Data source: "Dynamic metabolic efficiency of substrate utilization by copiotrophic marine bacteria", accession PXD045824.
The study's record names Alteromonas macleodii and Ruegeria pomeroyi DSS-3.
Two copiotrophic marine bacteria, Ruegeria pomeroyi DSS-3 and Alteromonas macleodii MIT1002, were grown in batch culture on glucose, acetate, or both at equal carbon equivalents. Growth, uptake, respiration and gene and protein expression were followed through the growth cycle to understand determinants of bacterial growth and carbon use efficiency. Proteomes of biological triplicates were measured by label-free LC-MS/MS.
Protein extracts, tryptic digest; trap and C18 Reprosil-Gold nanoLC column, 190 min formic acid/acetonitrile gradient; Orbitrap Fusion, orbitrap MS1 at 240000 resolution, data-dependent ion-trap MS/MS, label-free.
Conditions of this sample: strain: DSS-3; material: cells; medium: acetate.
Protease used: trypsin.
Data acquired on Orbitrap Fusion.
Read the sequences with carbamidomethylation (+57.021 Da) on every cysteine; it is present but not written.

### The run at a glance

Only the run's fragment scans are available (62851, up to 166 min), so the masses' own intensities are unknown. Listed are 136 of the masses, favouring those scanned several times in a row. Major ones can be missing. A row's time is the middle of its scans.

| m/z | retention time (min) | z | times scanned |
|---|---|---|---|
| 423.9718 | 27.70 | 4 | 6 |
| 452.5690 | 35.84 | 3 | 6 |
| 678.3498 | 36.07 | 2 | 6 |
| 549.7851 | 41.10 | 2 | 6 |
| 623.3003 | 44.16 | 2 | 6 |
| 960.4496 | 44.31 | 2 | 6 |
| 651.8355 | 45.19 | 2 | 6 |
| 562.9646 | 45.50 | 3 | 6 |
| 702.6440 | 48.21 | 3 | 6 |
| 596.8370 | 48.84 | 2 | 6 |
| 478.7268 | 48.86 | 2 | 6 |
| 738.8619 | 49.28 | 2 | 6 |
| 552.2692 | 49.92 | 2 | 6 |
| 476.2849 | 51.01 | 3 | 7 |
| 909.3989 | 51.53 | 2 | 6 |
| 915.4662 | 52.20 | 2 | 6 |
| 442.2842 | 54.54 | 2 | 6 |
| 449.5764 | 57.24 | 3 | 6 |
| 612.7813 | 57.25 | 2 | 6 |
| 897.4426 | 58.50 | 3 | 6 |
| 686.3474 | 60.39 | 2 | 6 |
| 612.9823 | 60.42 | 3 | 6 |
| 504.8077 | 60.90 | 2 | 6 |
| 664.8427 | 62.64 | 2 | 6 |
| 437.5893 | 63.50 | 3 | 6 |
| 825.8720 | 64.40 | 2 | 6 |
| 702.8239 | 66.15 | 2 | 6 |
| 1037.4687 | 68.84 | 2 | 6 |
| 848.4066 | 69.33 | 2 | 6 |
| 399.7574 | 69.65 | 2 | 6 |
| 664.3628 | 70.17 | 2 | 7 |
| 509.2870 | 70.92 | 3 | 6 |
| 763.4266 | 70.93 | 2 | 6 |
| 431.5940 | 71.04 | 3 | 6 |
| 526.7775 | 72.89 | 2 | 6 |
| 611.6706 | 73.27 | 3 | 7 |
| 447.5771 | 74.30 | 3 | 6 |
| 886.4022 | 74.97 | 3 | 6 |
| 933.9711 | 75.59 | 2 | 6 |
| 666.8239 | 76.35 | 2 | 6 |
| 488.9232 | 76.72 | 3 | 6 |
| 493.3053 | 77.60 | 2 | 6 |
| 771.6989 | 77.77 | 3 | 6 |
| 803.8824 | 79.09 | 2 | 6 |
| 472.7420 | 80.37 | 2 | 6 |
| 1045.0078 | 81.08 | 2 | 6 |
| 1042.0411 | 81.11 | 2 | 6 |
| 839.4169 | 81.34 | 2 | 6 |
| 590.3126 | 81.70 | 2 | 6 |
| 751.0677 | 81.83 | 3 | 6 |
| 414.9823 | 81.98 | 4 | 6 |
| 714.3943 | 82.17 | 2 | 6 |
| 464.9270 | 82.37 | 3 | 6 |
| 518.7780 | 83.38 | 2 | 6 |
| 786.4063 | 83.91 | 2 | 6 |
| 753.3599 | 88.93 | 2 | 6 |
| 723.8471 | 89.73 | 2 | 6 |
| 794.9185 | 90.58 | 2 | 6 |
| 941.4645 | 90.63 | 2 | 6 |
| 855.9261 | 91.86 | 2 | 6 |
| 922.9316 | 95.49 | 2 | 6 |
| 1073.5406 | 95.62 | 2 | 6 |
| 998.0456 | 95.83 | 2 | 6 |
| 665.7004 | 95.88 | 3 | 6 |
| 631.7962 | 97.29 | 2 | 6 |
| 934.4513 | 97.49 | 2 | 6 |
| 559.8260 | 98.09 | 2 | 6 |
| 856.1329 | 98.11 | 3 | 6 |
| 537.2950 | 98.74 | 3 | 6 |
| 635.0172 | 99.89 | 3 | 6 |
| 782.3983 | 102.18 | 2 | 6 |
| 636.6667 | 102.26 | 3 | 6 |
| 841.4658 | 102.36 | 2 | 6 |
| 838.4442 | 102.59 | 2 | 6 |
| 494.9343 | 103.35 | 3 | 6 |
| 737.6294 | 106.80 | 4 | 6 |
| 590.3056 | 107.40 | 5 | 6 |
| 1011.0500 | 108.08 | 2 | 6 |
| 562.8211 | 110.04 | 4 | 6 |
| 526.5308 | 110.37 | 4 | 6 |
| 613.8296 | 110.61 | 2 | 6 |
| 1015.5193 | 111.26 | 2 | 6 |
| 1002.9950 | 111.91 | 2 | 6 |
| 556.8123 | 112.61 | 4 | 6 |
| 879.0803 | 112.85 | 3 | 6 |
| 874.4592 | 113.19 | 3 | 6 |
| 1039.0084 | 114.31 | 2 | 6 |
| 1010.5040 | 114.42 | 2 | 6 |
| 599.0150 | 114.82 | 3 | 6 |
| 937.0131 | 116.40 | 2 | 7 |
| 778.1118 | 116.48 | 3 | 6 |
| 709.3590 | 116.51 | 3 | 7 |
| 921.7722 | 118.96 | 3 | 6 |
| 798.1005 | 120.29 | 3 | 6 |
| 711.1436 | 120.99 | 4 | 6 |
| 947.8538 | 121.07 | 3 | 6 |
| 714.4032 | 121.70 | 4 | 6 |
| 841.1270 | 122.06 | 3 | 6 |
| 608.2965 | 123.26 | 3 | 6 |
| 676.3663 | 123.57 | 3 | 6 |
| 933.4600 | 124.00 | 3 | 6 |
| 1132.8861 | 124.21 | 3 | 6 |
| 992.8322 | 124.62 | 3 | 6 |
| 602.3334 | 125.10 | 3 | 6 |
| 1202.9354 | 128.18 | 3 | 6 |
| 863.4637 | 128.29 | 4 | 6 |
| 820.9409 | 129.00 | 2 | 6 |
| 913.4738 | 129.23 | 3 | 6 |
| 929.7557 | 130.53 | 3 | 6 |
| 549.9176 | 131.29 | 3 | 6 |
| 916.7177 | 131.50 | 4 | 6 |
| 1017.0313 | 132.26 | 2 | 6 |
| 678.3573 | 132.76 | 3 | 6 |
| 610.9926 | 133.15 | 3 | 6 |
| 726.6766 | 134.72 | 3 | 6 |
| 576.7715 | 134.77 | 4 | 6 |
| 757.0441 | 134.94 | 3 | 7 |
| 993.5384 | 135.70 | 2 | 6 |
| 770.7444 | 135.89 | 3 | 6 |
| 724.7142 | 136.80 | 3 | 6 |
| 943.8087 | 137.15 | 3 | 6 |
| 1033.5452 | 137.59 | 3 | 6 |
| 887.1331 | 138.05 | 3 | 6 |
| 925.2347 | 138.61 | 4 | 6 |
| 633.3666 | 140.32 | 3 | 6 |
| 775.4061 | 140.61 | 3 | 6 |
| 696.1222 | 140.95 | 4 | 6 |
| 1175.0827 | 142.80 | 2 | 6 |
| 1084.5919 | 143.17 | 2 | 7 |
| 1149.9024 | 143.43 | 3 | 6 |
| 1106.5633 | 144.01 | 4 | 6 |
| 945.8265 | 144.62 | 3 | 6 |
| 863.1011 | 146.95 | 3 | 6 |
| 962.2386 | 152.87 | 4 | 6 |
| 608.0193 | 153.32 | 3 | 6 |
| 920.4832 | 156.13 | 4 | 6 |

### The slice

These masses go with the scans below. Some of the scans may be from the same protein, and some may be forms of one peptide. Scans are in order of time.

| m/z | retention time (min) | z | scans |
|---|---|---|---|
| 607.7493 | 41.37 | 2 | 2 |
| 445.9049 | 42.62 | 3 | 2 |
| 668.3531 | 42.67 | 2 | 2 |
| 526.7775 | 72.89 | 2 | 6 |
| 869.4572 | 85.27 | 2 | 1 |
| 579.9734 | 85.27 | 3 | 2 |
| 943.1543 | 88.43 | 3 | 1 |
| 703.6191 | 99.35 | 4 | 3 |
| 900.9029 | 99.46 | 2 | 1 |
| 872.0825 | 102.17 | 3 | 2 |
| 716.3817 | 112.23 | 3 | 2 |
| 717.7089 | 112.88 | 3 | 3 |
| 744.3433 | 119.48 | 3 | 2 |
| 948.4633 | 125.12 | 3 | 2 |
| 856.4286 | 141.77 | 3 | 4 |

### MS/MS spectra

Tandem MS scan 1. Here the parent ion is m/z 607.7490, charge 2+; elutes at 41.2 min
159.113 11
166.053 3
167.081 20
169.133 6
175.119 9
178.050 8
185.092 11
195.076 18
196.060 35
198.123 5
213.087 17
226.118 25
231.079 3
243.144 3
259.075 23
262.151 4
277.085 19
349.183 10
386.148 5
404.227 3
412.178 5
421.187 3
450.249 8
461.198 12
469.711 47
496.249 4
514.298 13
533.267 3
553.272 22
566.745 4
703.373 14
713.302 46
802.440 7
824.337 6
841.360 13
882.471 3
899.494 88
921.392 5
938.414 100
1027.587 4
Suggested sequence: EM[+15.9949]PQCGFSSR, 99%
Protein: Glutaredoxin (SPO1868, Q5LSA0)
Assignments: y1 at 175.119 | internal-PQ-28 at 198.123 | b2-64 at 213.087 | internal-PQ at 226.118 | b2-18 at 259.075 | y2 at 262.151 | b2 at 277.085 | y3 at 349.183 | internal-PQC at 386.148 | y7-18^2+ at 412.178 | y7^2+ at 421.187 | y8-17^2+ at 461.198 | y8^2+ at 469.711 | y4 at 496.249 | y5 at 553.272 | y6 at 713.302 | y7-17 at 824.337 | y7 at 841.360 | y8-17 at 921.392 | y8 at 938.414

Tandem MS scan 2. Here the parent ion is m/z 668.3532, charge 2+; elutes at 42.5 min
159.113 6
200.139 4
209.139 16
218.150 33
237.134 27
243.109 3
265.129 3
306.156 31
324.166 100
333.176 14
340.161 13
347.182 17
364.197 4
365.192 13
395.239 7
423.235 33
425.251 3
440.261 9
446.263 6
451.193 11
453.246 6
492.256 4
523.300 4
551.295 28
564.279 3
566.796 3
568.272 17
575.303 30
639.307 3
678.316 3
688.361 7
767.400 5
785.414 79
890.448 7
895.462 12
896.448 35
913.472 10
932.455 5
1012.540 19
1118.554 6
Suggested sequence: SVHVQPGGQIDAK, 99%
Protein: Pyruvate carboxylase (pyc, Q5LU87)
Assignments: a2 at 159.113 | y2-18 at 200.139 | internal-VH-28 at 209.139 | y2 at 218.150 | internal-VH at 237.134 | internal-GGQ at 243.109 | b3-18 at 306.156 | b3 at 324.166 | y3 at 333.176 | internal-QPGG at 340.161 | internal-HVQ at 365.192 | a4 at 395.239 | b4 at 423.235 | y4 at 446.263 | internal-PGGQI at 453.246 | a5 at 523.300 | b5 at 551.295 | y11-17^2+ at 566.796 | internal-PGGQID at 568.272 | y11^2+ at 575.303 | y7 at 688.361 | y8-18 at 767.400 | y8 at 785.414 | b9 at 890.448 | y9-18 at 895.462 | y9-17 at 896.448 | y9 at 913.472 | y10 at 1012.540 | b11 at 1118.554

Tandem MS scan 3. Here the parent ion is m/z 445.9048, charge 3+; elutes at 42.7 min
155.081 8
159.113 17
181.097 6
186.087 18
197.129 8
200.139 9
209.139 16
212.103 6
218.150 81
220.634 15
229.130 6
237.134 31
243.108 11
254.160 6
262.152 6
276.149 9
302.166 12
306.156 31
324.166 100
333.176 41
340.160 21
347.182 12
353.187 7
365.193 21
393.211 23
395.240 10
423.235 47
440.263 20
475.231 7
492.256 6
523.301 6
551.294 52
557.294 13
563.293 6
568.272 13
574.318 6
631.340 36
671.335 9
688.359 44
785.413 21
The same neutral mass as scan 2, at another charge and at about the same time. The peaks in common include scan 2's b3, b4, b5, y2, y3, y7 and y8.
Suggested sequence: SVHVQPGGQIDAK, 99%
Protein: Pyruvate carboxylase (pyc, Q5LU87)
Assignments: internal-PG at 155.081 | a2 at 159.113 | internal-GQ at 186.087 | y2-18 at 200.139 | internal-VH-28 at 209.139 | internal-PGG at 212.103 | y2 at 218.150 | internal-VH at 237.134 | internal-GGQ at 243.108 | b5^2+ at 276.149 | b3-18 at 306.156 | b3 at 324.166 | y3 at 333.176 | internal-QPGG at 340.160 | b7^2+ at 353.187 | internal-HVQ at 365.193 | y8^2+ at 393.211 | a4 at 395.240 | b4 at 423.235 | a5 at 523.301 | b5 at 551.294 | y5-17 at 557.294 | internal-PGGQID at 568.272 | y5 at 574.318 | y6 at 631.340 | y7-17 at 671.335 | y7 at 688.359 | y8 at 785.413

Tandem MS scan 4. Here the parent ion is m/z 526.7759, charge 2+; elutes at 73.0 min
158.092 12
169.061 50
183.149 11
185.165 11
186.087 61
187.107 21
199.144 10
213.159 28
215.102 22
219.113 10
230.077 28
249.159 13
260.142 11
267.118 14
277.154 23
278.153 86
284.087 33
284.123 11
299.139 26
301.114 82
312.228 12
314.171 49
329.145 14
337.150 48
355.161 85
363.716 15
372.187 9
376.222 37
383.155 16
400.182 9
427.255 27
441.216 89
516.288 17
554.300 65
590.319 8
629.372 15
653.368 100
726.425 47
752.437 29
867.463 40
Suggested sequence: ANDVVLYMK, 99%
Protein: Glutaredoxin (SPO1868, Q5LSA0)
Assignments: a2 at 158.092 | b2-17 at 169.061 | internal-VL-28 at 185.165 | b2 at 186.087 | internal-DV-28 at 187.107 | internal-VV at 199.144 | internal-VL at 213.159 | internal-DV at 215.102 | internal-ND at 230.077 | internal-LY-28 at 249.159 | y2-18 at 260.142 | internal-LY at 277.154 | y2 at 278.153 | b3-17 at 284.087 | b3 at 301.114 | internal-VVL at 312.228 | internal-DVV at 314.171 | internal-NDV at 329.145 | a4 at 372.187 | internal-VLY at 376.222 | b4-17 at 383.155 | b4 at 400.182 | internal-DVVL at 427.255 | y3 at 441.216 | y4 at 554.300 | y5 at 653.368 | y6 at 752.437 | y7 at 867.463

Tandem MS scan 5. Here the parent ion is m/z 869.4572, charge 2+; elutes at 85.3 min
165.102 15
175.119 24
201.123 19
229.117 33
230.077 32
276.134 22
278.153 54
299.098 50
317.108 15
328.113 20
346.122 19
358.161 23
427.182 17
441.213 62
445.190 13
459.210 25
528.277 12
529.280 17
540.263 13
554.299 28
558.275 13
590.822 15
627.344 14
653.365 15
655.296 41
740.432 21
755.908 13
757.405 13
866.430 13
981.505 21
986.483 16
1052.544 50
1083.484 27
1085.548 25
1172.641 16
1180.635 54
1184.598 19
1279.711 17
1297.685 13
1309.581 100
Against scan 4, this peptide measures about 685.36 Da heavier. The peaks in common include scan 4's y2, y3, y4 and y5. Shifted by that mass: that scan's b3 to 986.483 (b9 here), b4 to 1085.548 (b10 here).
Suggested sequence: IDETVKANDVVLYMK, 99%
Protein: Glutaredoxin (SPO1868, Q5LSA0)
Assignments: a2 at 201.123 | b2 at 229.117 | internal-ND at 230.077 | y2 at 278.153 | internal-DET-18 at 328.113 | internal-DET at 346.122 | b3 at 358.161 | y3 at 441.213 | internal-DETV at 445.190 | b4 at 459.210 | b5-18 at 540.263 | y4 at 554.299 | b5 at 558.275 | y10^2+ at 590.822 | y5 at 653.365 | b7 at 757.405 | y8 at 981.505 | b9 at 986.483 | y9 at 1052.544 | b10 at 1085.548 | y10 at 1180.635 | b11 at 1184.598 | y11 at 1279.711 | b12 at 1297.685

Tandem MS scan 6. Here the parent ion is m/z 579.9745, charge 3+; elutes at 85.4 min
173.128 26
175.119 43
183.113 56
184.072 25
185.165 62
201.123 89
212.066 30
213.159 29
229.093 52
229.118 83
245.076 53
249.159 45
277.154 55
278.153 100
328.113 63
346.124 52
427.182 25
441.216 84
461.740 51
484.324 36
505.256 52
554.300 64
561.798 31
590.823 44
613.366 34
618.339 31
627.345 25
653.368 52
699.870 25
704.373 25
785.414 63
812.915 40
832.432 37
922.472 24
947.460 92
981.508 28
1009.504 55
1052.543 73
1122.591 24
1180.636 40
The same neutral mass as scan 5, in a different charge state and at about the same time. Shared peaks include that scan's y2, y3, y4, y5, y8, y9, y10 and y10^2+.
Suggested sequence: IDETVKANDVVLYMK, 99%
Protein: Glutaredoxin (SPO1868, Q5LSA0)
Assignments: a2 at 201.123 | b2 at 229.118 | y2 at 278.153 | internal-DET-18 at 328.113 | internal-DET at 346.124 | y3 at 441.216 | y4 at 554.300 | y10^2+ at 590.823 | y5 at 653.368 | y14^2+ at 812.915 | y8 at 981.508 | y9 at 1052.543 | y10 at 1180.636

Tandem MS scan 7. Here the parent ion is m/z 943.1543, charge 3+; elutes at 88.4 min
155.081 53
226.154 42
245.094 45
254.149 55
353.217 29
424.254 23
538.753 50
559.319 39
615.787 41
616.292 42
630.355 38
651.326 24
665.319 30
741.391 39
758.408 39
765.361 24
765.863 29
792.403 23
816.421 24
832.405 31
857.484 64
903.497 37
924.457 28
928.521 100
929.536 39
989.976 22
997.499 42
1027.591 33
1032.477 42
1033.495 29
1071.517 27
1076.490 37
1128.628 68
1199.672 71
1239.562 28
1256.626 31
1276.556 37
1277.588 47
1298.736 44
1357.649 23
Suggested sequence: AEPGNANHLGAPM[+15.9949]PGVVATVAVQAGQQVK, 90%
Protein: Pyruvate carboxylase (pyc, Q5LU87)
Assignments: internal-PG at 155.081 | internal-PM[+15.9949] at 245.094 | internal-PGV at 254.149 | internal-PGVV at 353.217 | internal-PGVVA at 424.254 | y5 at 559.319 | y6 at 630.355 | y7-17 at 741.391 | y7 at 758.408 | b16^2+ at 765.361 | b16^2+ isotope at 765.863 | y8 at 857.484 | y9 at 928.521 | y10 at 1027.591 | b11 at 1032.477 | y11 at 1128.628 | y12 at 1199.672 | b13 at 1276.556 | y13 at 1298.736

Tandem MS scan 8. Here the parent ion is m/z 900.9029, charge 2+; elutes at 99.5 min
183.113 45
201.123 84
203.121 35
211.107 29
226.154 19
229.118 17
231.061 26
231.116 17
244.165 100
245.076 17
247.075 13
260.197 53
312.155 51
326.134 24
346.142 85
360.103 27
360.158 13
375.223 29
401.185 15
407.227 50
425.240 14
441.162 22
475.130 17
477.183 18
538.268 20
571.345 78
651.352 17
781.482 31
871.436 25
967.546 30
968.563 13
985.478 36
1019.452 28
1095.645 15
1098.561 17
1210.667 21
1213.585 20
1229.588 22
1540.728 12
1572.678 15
Suggested sequence: EVDDEDLNGYLMYPK, 99%
Protein: Pyruvate carboxylase (pyc, Q5LU87)
Assignments: a2 at 201.123 | b2-18 at 211.107 | y2-18 at 226.154 | b2 at 229.118 | y2 at 244.165 | b3-18 at 326.134 | internal-DDE at 360.103 | y3 at 407.227 | b4-18 at 441.162 | internal-DDED at 475.130 | y4 at 538.268 | y5 at 651.352 | y7 at 871.436 | y8 at 985.478 | y9 at 1098.561 | y10 at 1213.585 | y13 at 1572.678
Likely interfering peptide: MVDMLDKGEPLPVDLK/2 at m/z 900.46, with b2 at 231.116 | y2 at 260.197 | b3 at 346.142 | y3 at 375.223 | b4 at 477.183 | y5 at 571.345 | y7 at 781.482 | y9 at 967.546 | b9 at 1019.452 | y10 at 1095.645 | y11 at 1210.667 | b11 at 1229.588 | b14 at 1540.728

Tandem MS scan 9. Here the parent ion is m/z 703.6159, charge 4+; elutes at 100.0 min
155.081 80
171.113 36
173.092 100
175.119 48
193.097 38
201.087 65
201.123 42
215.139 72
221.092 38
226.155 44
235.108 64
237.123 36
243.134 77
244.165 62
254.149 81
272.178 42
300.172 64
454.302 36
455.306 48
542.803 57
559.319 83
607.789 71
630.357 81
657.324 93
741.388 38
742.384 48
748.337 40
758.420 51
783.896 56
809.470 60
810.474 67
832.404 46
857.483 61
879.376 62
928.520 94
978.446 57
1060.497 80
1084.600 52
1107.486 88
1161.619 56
Against scan 7, this peptide measures about 16.01 Da lighter. Recurring here: that scan's y5, y6, y7, y8 and y9.
Suggested sequence: AEPGNANHLGAPMPGVVATVAVQAGQQVK, 60%
Protein: Pyruvate carboxylase (pyc, Q5LU87), if the peptide is right
Assignments: a2 at 173.092 | b2 at 201.087 | internal-PGV at 254.149 | y5 at 559.319 | y6 at 630.357 | y7-17 at 741.388 | y7 at 758.420 | y8 at 857.483 | y9 at 928.520

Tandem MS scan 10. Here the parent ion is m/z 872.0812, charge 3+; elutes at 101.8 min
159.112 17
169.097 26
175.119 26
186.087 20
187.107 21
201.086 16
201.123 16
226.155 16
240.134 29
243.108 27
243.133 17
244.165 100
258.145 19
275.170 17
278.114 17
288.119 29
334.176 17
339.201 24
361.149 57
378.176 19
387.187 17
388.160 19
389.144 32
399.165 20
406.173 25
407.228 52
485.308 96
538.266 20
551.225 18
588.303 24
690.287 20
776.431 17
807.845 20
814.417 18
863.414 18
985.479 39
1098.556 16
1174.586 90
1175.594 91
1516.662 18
Compared with scan 8, this peptide measures about 813.43 Da heavier. Recurring here: that scan's y2, y3, y4, y8 and y9.
Suggested sequence: VSAELEGKEVDDEDLNGYLMYPK, 90%
Protein: Pyruvate carboxylase (pyc, Q5LU87)
Assignments: a2 at 159.112 | b2-18 at 169.097 | b2 at 187.107 | y2-18 at 226.155 | b3-18 at 240.134 | y2 at 244.165 | b3 at 258.145 | internal-SAE at 288.119 | internal-GYL at 334.176 | b4 at 387.187 | y3 at 407.228 | y4 at 538.266 | y8 at 985.479 | y9 at 1098.556 | b14 at 1516.662
Likely interfering peptide: QGGYYPWDYQPLQK/2 at m/z 871.91, with b2 at 186.087 | b3 at 243.108 | y2 at 275.170 | b4 at 406.173 | y4 at 485.308 | y6 at 776.431 | y9 at 1174.586

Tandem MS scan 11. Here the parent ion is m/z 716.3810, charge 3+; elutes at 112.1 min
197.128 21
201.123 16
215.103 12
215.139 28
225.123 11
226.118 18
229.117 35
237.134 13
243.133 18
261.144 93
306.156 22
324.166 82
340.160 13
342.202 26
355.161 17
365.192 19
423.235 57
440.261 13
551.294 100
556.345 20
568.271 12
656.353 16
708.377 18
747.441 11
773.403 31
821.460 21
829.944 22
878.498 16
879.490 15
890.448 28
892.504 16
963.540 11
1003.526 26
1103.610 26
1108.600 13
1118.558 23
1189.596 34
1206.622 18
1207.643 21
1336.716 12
Against scan 3, the neutral mass is about 811.43 Da heavier. Shared peaks include that scan's b3, b4 and b5.
Suggested sequence: SVHVQPGGQIDAKDLLVELE, 99%
Protein: Pyruvate carboxylase (pyc, Q5LU87)
Assignments: internal-ID-28 at 201.123 | internal-QP at 226.118 | internal-ID at 229.117 | internal-VH at 237.134 | y2-18 at 243.133 | y2 at 261.144 | b3-18 at 306.156 | b3 at 324.166 | internal-QPGG at 340.160 | internal-DLL at 342.202 | internal-HVQ at 365.192 | b4 at 423.235 | b5 at 551.294 | internal-PGGQID at 568.271 | b15^2+ at 773.403 | b16^2+ at 829.944 | b9 at 890.448 | b10 at 1003.526 | b11 at 1118.558 | b12 at 1189.596

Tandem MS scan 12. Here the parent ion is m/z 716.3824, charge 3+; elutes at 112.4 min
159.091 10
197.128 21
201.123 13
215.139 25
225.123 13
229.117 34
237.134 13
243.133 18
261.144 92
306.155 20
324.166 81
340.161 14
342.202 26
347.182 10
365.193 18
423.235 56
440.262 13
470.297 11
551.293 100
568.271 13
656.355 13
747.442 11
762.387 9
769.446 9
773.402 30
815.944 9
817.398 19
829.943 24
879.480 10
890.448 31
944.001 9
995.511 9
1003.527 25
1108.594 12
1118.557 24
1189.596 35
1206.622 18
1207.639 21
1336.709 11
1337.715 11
The same precursor as scan 11 and at about the same time. Shared peaks include that scan's b5, b9, b10, b11, b12, b15^2+, b16^2+ and y2.
Suggested sequence: SVHVQPGGQIDAKDLLVELE, 99%
Protein: Pyruvate carboxylase (pyc, Q5LU87)
Assignments: internal-ID-28 at 201.123 | internal-ID at 229.117 | internal-VH at 237.134 | y2-18 at 243.133 | y2 at 261.144 | b3-18 at 306.155 | b3 at 324.166 | internal-QPGG at 340.161 | internal-DLL at 342.202 | internal-HVQ at 365.193 | b4 at 423.235 | internal-KDLL at 470.297 | b5 at 551.293 | internal-PGGQID at 568.271 | b8 at 762.387 | b15^2+ at 773.402 | b16^2+ at 829.943 | b17^2+ at 879.480 | b9 at 890.448 | b18^2+ at 944.001 | b10 at 1003.527 | b11 at 1118.557 | b12 at 1189.596

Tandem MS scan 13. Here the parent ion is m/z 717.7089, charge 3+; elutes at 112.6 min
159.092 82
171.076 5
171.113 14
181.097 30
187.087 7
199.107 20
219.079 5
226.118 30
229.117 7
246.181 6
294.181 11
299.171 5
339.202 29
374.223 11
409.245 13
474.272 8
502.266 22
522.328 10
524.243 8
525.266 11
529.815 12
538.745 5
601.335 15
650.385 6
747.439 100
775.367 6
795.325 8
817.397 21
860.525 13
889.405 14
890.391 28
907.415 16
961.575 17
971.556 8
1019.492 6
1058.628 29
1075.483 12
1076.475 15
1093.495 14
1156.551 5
Suggested sequence: QGIKDYSDWPTIPQLYVK, 99%
Protein: Glutaredoxin (SPO1868, Q5LSA0)
Assignments: imm(W) at 159.092 | internal-GI at 171.113 | internal-PT-18 at 181.097 | internal-PT at 199.107 | internal-PQ at 226.118 | y2 at 246.181 | b3 at 299.171 | internal-IPQ at 339.202 | y6^2+ at 374.223 | y3 at 409.245 | internal-PQLY at 502.266 | y4 at 522.328 | b5-17 at 525.266 | y9^2+ at 529.815 | internal-PQLYV at 601.335 | y5 at 650.385 | y6 at 747.439 | b7-17 at 775.367 | y7 at 860.525 | b8-18 at 889.405 | b8-17 at 890.391 | b8 at 907.415 | y8 at 961.575 | y9 at 1058.628 | b9-18 at 1075.483 | b9-17 at 1076.475 | b9 at 1093.495

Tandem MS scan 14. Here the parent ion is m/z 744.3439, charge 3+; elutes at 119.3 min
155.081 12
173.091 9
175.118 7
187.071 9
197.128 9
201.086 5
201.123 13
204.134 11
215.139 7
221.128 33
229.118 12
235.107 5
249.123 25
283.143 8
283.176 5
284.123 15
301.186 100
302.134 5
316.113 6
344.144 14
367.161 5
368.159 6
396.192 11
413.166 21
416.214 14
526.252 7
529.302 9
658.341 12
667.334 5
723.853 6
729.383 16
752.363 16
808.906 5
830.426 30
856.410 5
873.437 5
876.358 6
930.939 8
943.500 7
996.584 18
Suggested sequence: TFFYGMEPGEEITAEIDPGK, 99%
Protein: Pyruvate carboxylase (pyc, Q5LU87)
Assignments: internal-PG at 155.081 | internal-TA at 173.091 | internal-GE at 187.071 | internal-IT-18 at 197.128 | internal-AE at 201.086 | internal-ID-28 at 201.123 | y2 at 204.134 | internal-IT at 215.139 | a2 at 221.128 | internal-ID at 229.118 | b2 at 249.123 | y3-18 at 283.176 | internal-EPG at 284.123 | y3 at 301.186 | internal-TAE at 302.134 | internal-GEE at 316.113 | internal-FYG at 368.159 | b3 at 396.192 | internal-EPGE at 413.166 | y4 at 416.214 | internal-PGEEI at 526.252 | y5 at 529.302 | y6 at 658.341 | y7 at 729.383 | y8 at 830.426 | b7 at 876.358 | y9 at 943.500

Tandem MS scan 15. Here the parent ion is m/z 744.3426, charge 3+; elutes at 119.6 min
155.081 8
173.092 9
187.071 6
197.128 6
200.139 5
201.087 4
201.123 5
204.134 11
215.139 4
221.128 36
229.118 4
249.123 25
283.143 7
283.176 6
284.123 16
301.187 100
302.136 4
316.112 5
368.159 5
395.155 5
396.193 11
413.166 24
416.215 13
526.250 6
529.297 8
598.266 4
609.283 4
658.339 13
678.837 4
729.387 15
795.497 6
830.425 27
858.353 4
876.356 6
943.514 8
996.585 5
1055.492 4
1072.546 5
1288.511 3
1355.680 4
The same precursor as scan 14 and at about the same time. Shared peaks include scan 14's y2, y3, y4, y5, y6, y7, y8 and y9.
Suggested sequence: TFFYGMEPGEEITAEIDPGK, 99%
Protein: Pyruvate carboxylase (pyc, Q5LU87)
Assignments: internal-PG at 155.081 | internal-TA at 173.092 | internal-GE at 187.071 | internal-IT-18 at 197.128 | internal-AE at 201.087 | internal-ID-28 at 201.123 | y2 at 204.134 | internal-IT at 215.139 | a2 at 221.128 | internal-ID at 229.118 | b2 at 249.123 | y3-18 at 283.176 | internal-EPG at 284.123 | y3 at 301.187 | internal-TAE at 302.136 | internal-GEE at 316.112 | internal-FYG at 368.159 | b3 at 396.193 | internal-EPGE at 413.166 | y4 at 416.215 | internal-PGEEI at 526.250 | y5 at 529.297 | b5-18 at 598.266 | y6 at 658.339 | y7 at 729.387 | y8 at 830.425 | b7-18 at 858.353 | b7 at 876.356 | y9 at 943.514 | y10 at 1072.546 | b11 at 1288.511 | y13 at 1355.680

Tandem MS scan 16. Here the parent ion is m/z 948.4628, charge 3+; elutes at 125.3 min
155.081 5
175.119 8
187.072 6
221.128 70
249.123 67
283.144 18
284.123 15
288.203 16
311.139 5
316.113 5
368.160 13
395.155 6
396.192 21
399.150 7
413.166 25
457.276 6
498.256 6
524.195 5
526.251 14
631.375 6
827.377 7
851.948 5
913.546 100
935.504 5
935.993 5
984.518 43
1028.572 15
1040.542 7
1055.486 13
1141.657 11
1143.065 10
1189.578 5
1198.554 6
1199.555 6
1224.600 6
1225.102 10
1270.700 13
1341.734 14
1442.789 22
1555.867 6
Compared with scan 14, the neutral mass is about 612.36 Da heavier. Shared peaks include scan 14's b2 and b3. Moved by the same mass: that scan's y3 to 913.546 (y8 here), y4 to 1028.572 (y9 here), y5 to 1141.657 (y10 here), y6 to 1270.700 (y11 here), y7 to 1341.734 (y12 here).
Suggested sequence: TFFYGMEPGEEITAEIDPGKTLEIR, 99%
Protein: Pyruvate carboxylase (pyc, Q5LU87)
Assignments: internal-PG at 155.081 | y1 at 175.119 | internal-GE at 187.072 | a2 at 221.128 | b2 at 249.123 | internal-FY-28 at 283.144 | internal-EPG at 284.123 | y2 at 288.203 | internal-FY at 311.139 | internal-GEE at 316.113 | internal-FYG at 368.160 | b3 at 396.192 | internal-EPGE at 413.166 | y8^2+ at 457.276 | internal-PGEEI at 526.251 | y5 at 631.375 | y8 at 913.546 | y17^2+ at 935.993 | y18^2+ at 984.518 | y9 at 1028.572 | y10 at 1141.657 | y21^2+ at 1143.065 | y22^2+ at 1224.600 | y22^2+ isotope at 1225.102 | y11 at 1270.700 | y12 at 1341.734 | y13 at 1442.789 | y14 at 1555.867

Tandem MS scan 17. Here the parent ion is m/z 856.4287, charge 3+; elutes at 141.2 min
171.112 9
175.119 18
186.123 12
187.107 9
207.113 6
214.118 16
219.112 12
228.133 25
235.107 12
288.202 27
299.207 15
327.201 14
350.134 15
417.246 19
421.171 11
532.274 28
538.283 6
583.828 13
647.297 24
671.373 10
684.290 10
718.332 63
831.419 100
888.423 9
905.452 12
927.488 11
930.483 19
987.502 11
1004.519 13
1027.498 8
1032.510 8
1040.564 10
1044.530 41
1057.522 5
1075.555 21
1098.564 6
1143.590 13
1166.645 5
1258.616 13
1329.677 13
Suggested sequence: VAGVLNYMGVAYADVNVLADDEIR, 99%
Protein: Glutaredoxin (SPO1868, Q5LSA0)
Assignments: b2 at 171.112 | y1 at 175.119 | internal-VN-28 at 186.123 | internal-AY-28 at 207.113 | internal-VN at 214.118 | b3 at 228.133 | internal-AY at 235.107 | y2 at 288.202 | a4 at 299.207 | b4 at 327.201 | internal-YAD at 350.134 | y3 at 417.246 | internal-AYAD at 421.171 | y4 at 532.274 | y5 at 647.297 | y6 at 718.332 | y7 at 831.419 | b9-17 at 888.423 | b9 at 905.452 | y8 at 930.483 | b10-17 at 987.502 | b10 at 1004.519 | y9-17 at 1027.498 | y9 at 1044.530 | b11 at 1075.555 | y10 at 1143.590 | y11 at 1258.616 | y12 at 1329.677

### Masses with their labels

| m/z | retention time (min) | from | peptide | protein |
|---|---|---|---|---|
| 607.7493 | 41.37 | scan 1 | EM[+15.9949]PQCGFSSR | Glutaredoxin (Q5LSA0) |
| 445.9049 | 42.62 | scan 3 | SVHVQPGGQIDAK | pyc |
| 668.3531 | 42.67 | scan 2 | SVHVQPGGQIDAK | pyc |
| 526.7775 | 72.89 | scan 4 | ANDVVLYMK | Glutaredoxin (Q5LSA0) |
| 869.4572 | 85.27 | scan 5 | IDETVKANDVVLYMK | Glutaredoxin (Q5LSA0) |
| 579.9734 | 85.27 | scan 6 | IDETVKANDVVLYMK | Glutaredoxin (Q5LSA0) |
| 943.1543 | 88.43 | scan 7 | AEPGNANHLGAPM[+15.9949]PGVVATVAVQAGQQVK | pyc |
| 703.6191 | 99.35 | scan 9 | AEPGNANHLGAPMPGVVATVAVQAGQQVK (uncertain) | pyc, if the peptide is right |
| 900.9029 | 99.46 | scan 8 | EVDDEDLNGYLMYPK | pyc |
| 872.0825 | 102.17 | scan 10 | VSAELEGKEVDDEDLNGYLMYPK | pyc |
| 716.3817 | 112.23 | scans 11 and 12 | SVHVQPGGQIDAKDLLVELE | pyc |
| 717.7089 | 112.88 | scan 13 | QGIKDYSDWPTIPQLYVK | Glutaredoxin (Q5LSA0) |
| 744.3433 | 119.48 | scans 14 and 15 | TFFYGMEPGEEITAEIDPGK | pyc |
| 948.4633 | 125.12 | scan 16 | TFFYGMEPGEEITAEIDPGKTLEIR | pyc |
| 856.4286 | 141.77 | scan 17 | VAGVLNYMGVAYADVNVLADDEIR | Glutaredoxin (Q5LSA0) |

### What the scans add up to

- Scans 1, 4, 5, 6, 13 and 17: 5 peptides of Glutaredoxin (SPO1868, Q5LSA0). These scans cover residues 8-22 and 26-77 of its 120 residues.
- Scans 2, 3, 7, 8, 10, 11, 12, 14, 15 and 16: 7 peptides of Pyruvate carboxylase (pyc, Q5LU87). These scans cover residues 960-982, 1004-1028, 1071-1099 and 1126-1145 of its 1145 residues. Scan 9 may belong here too.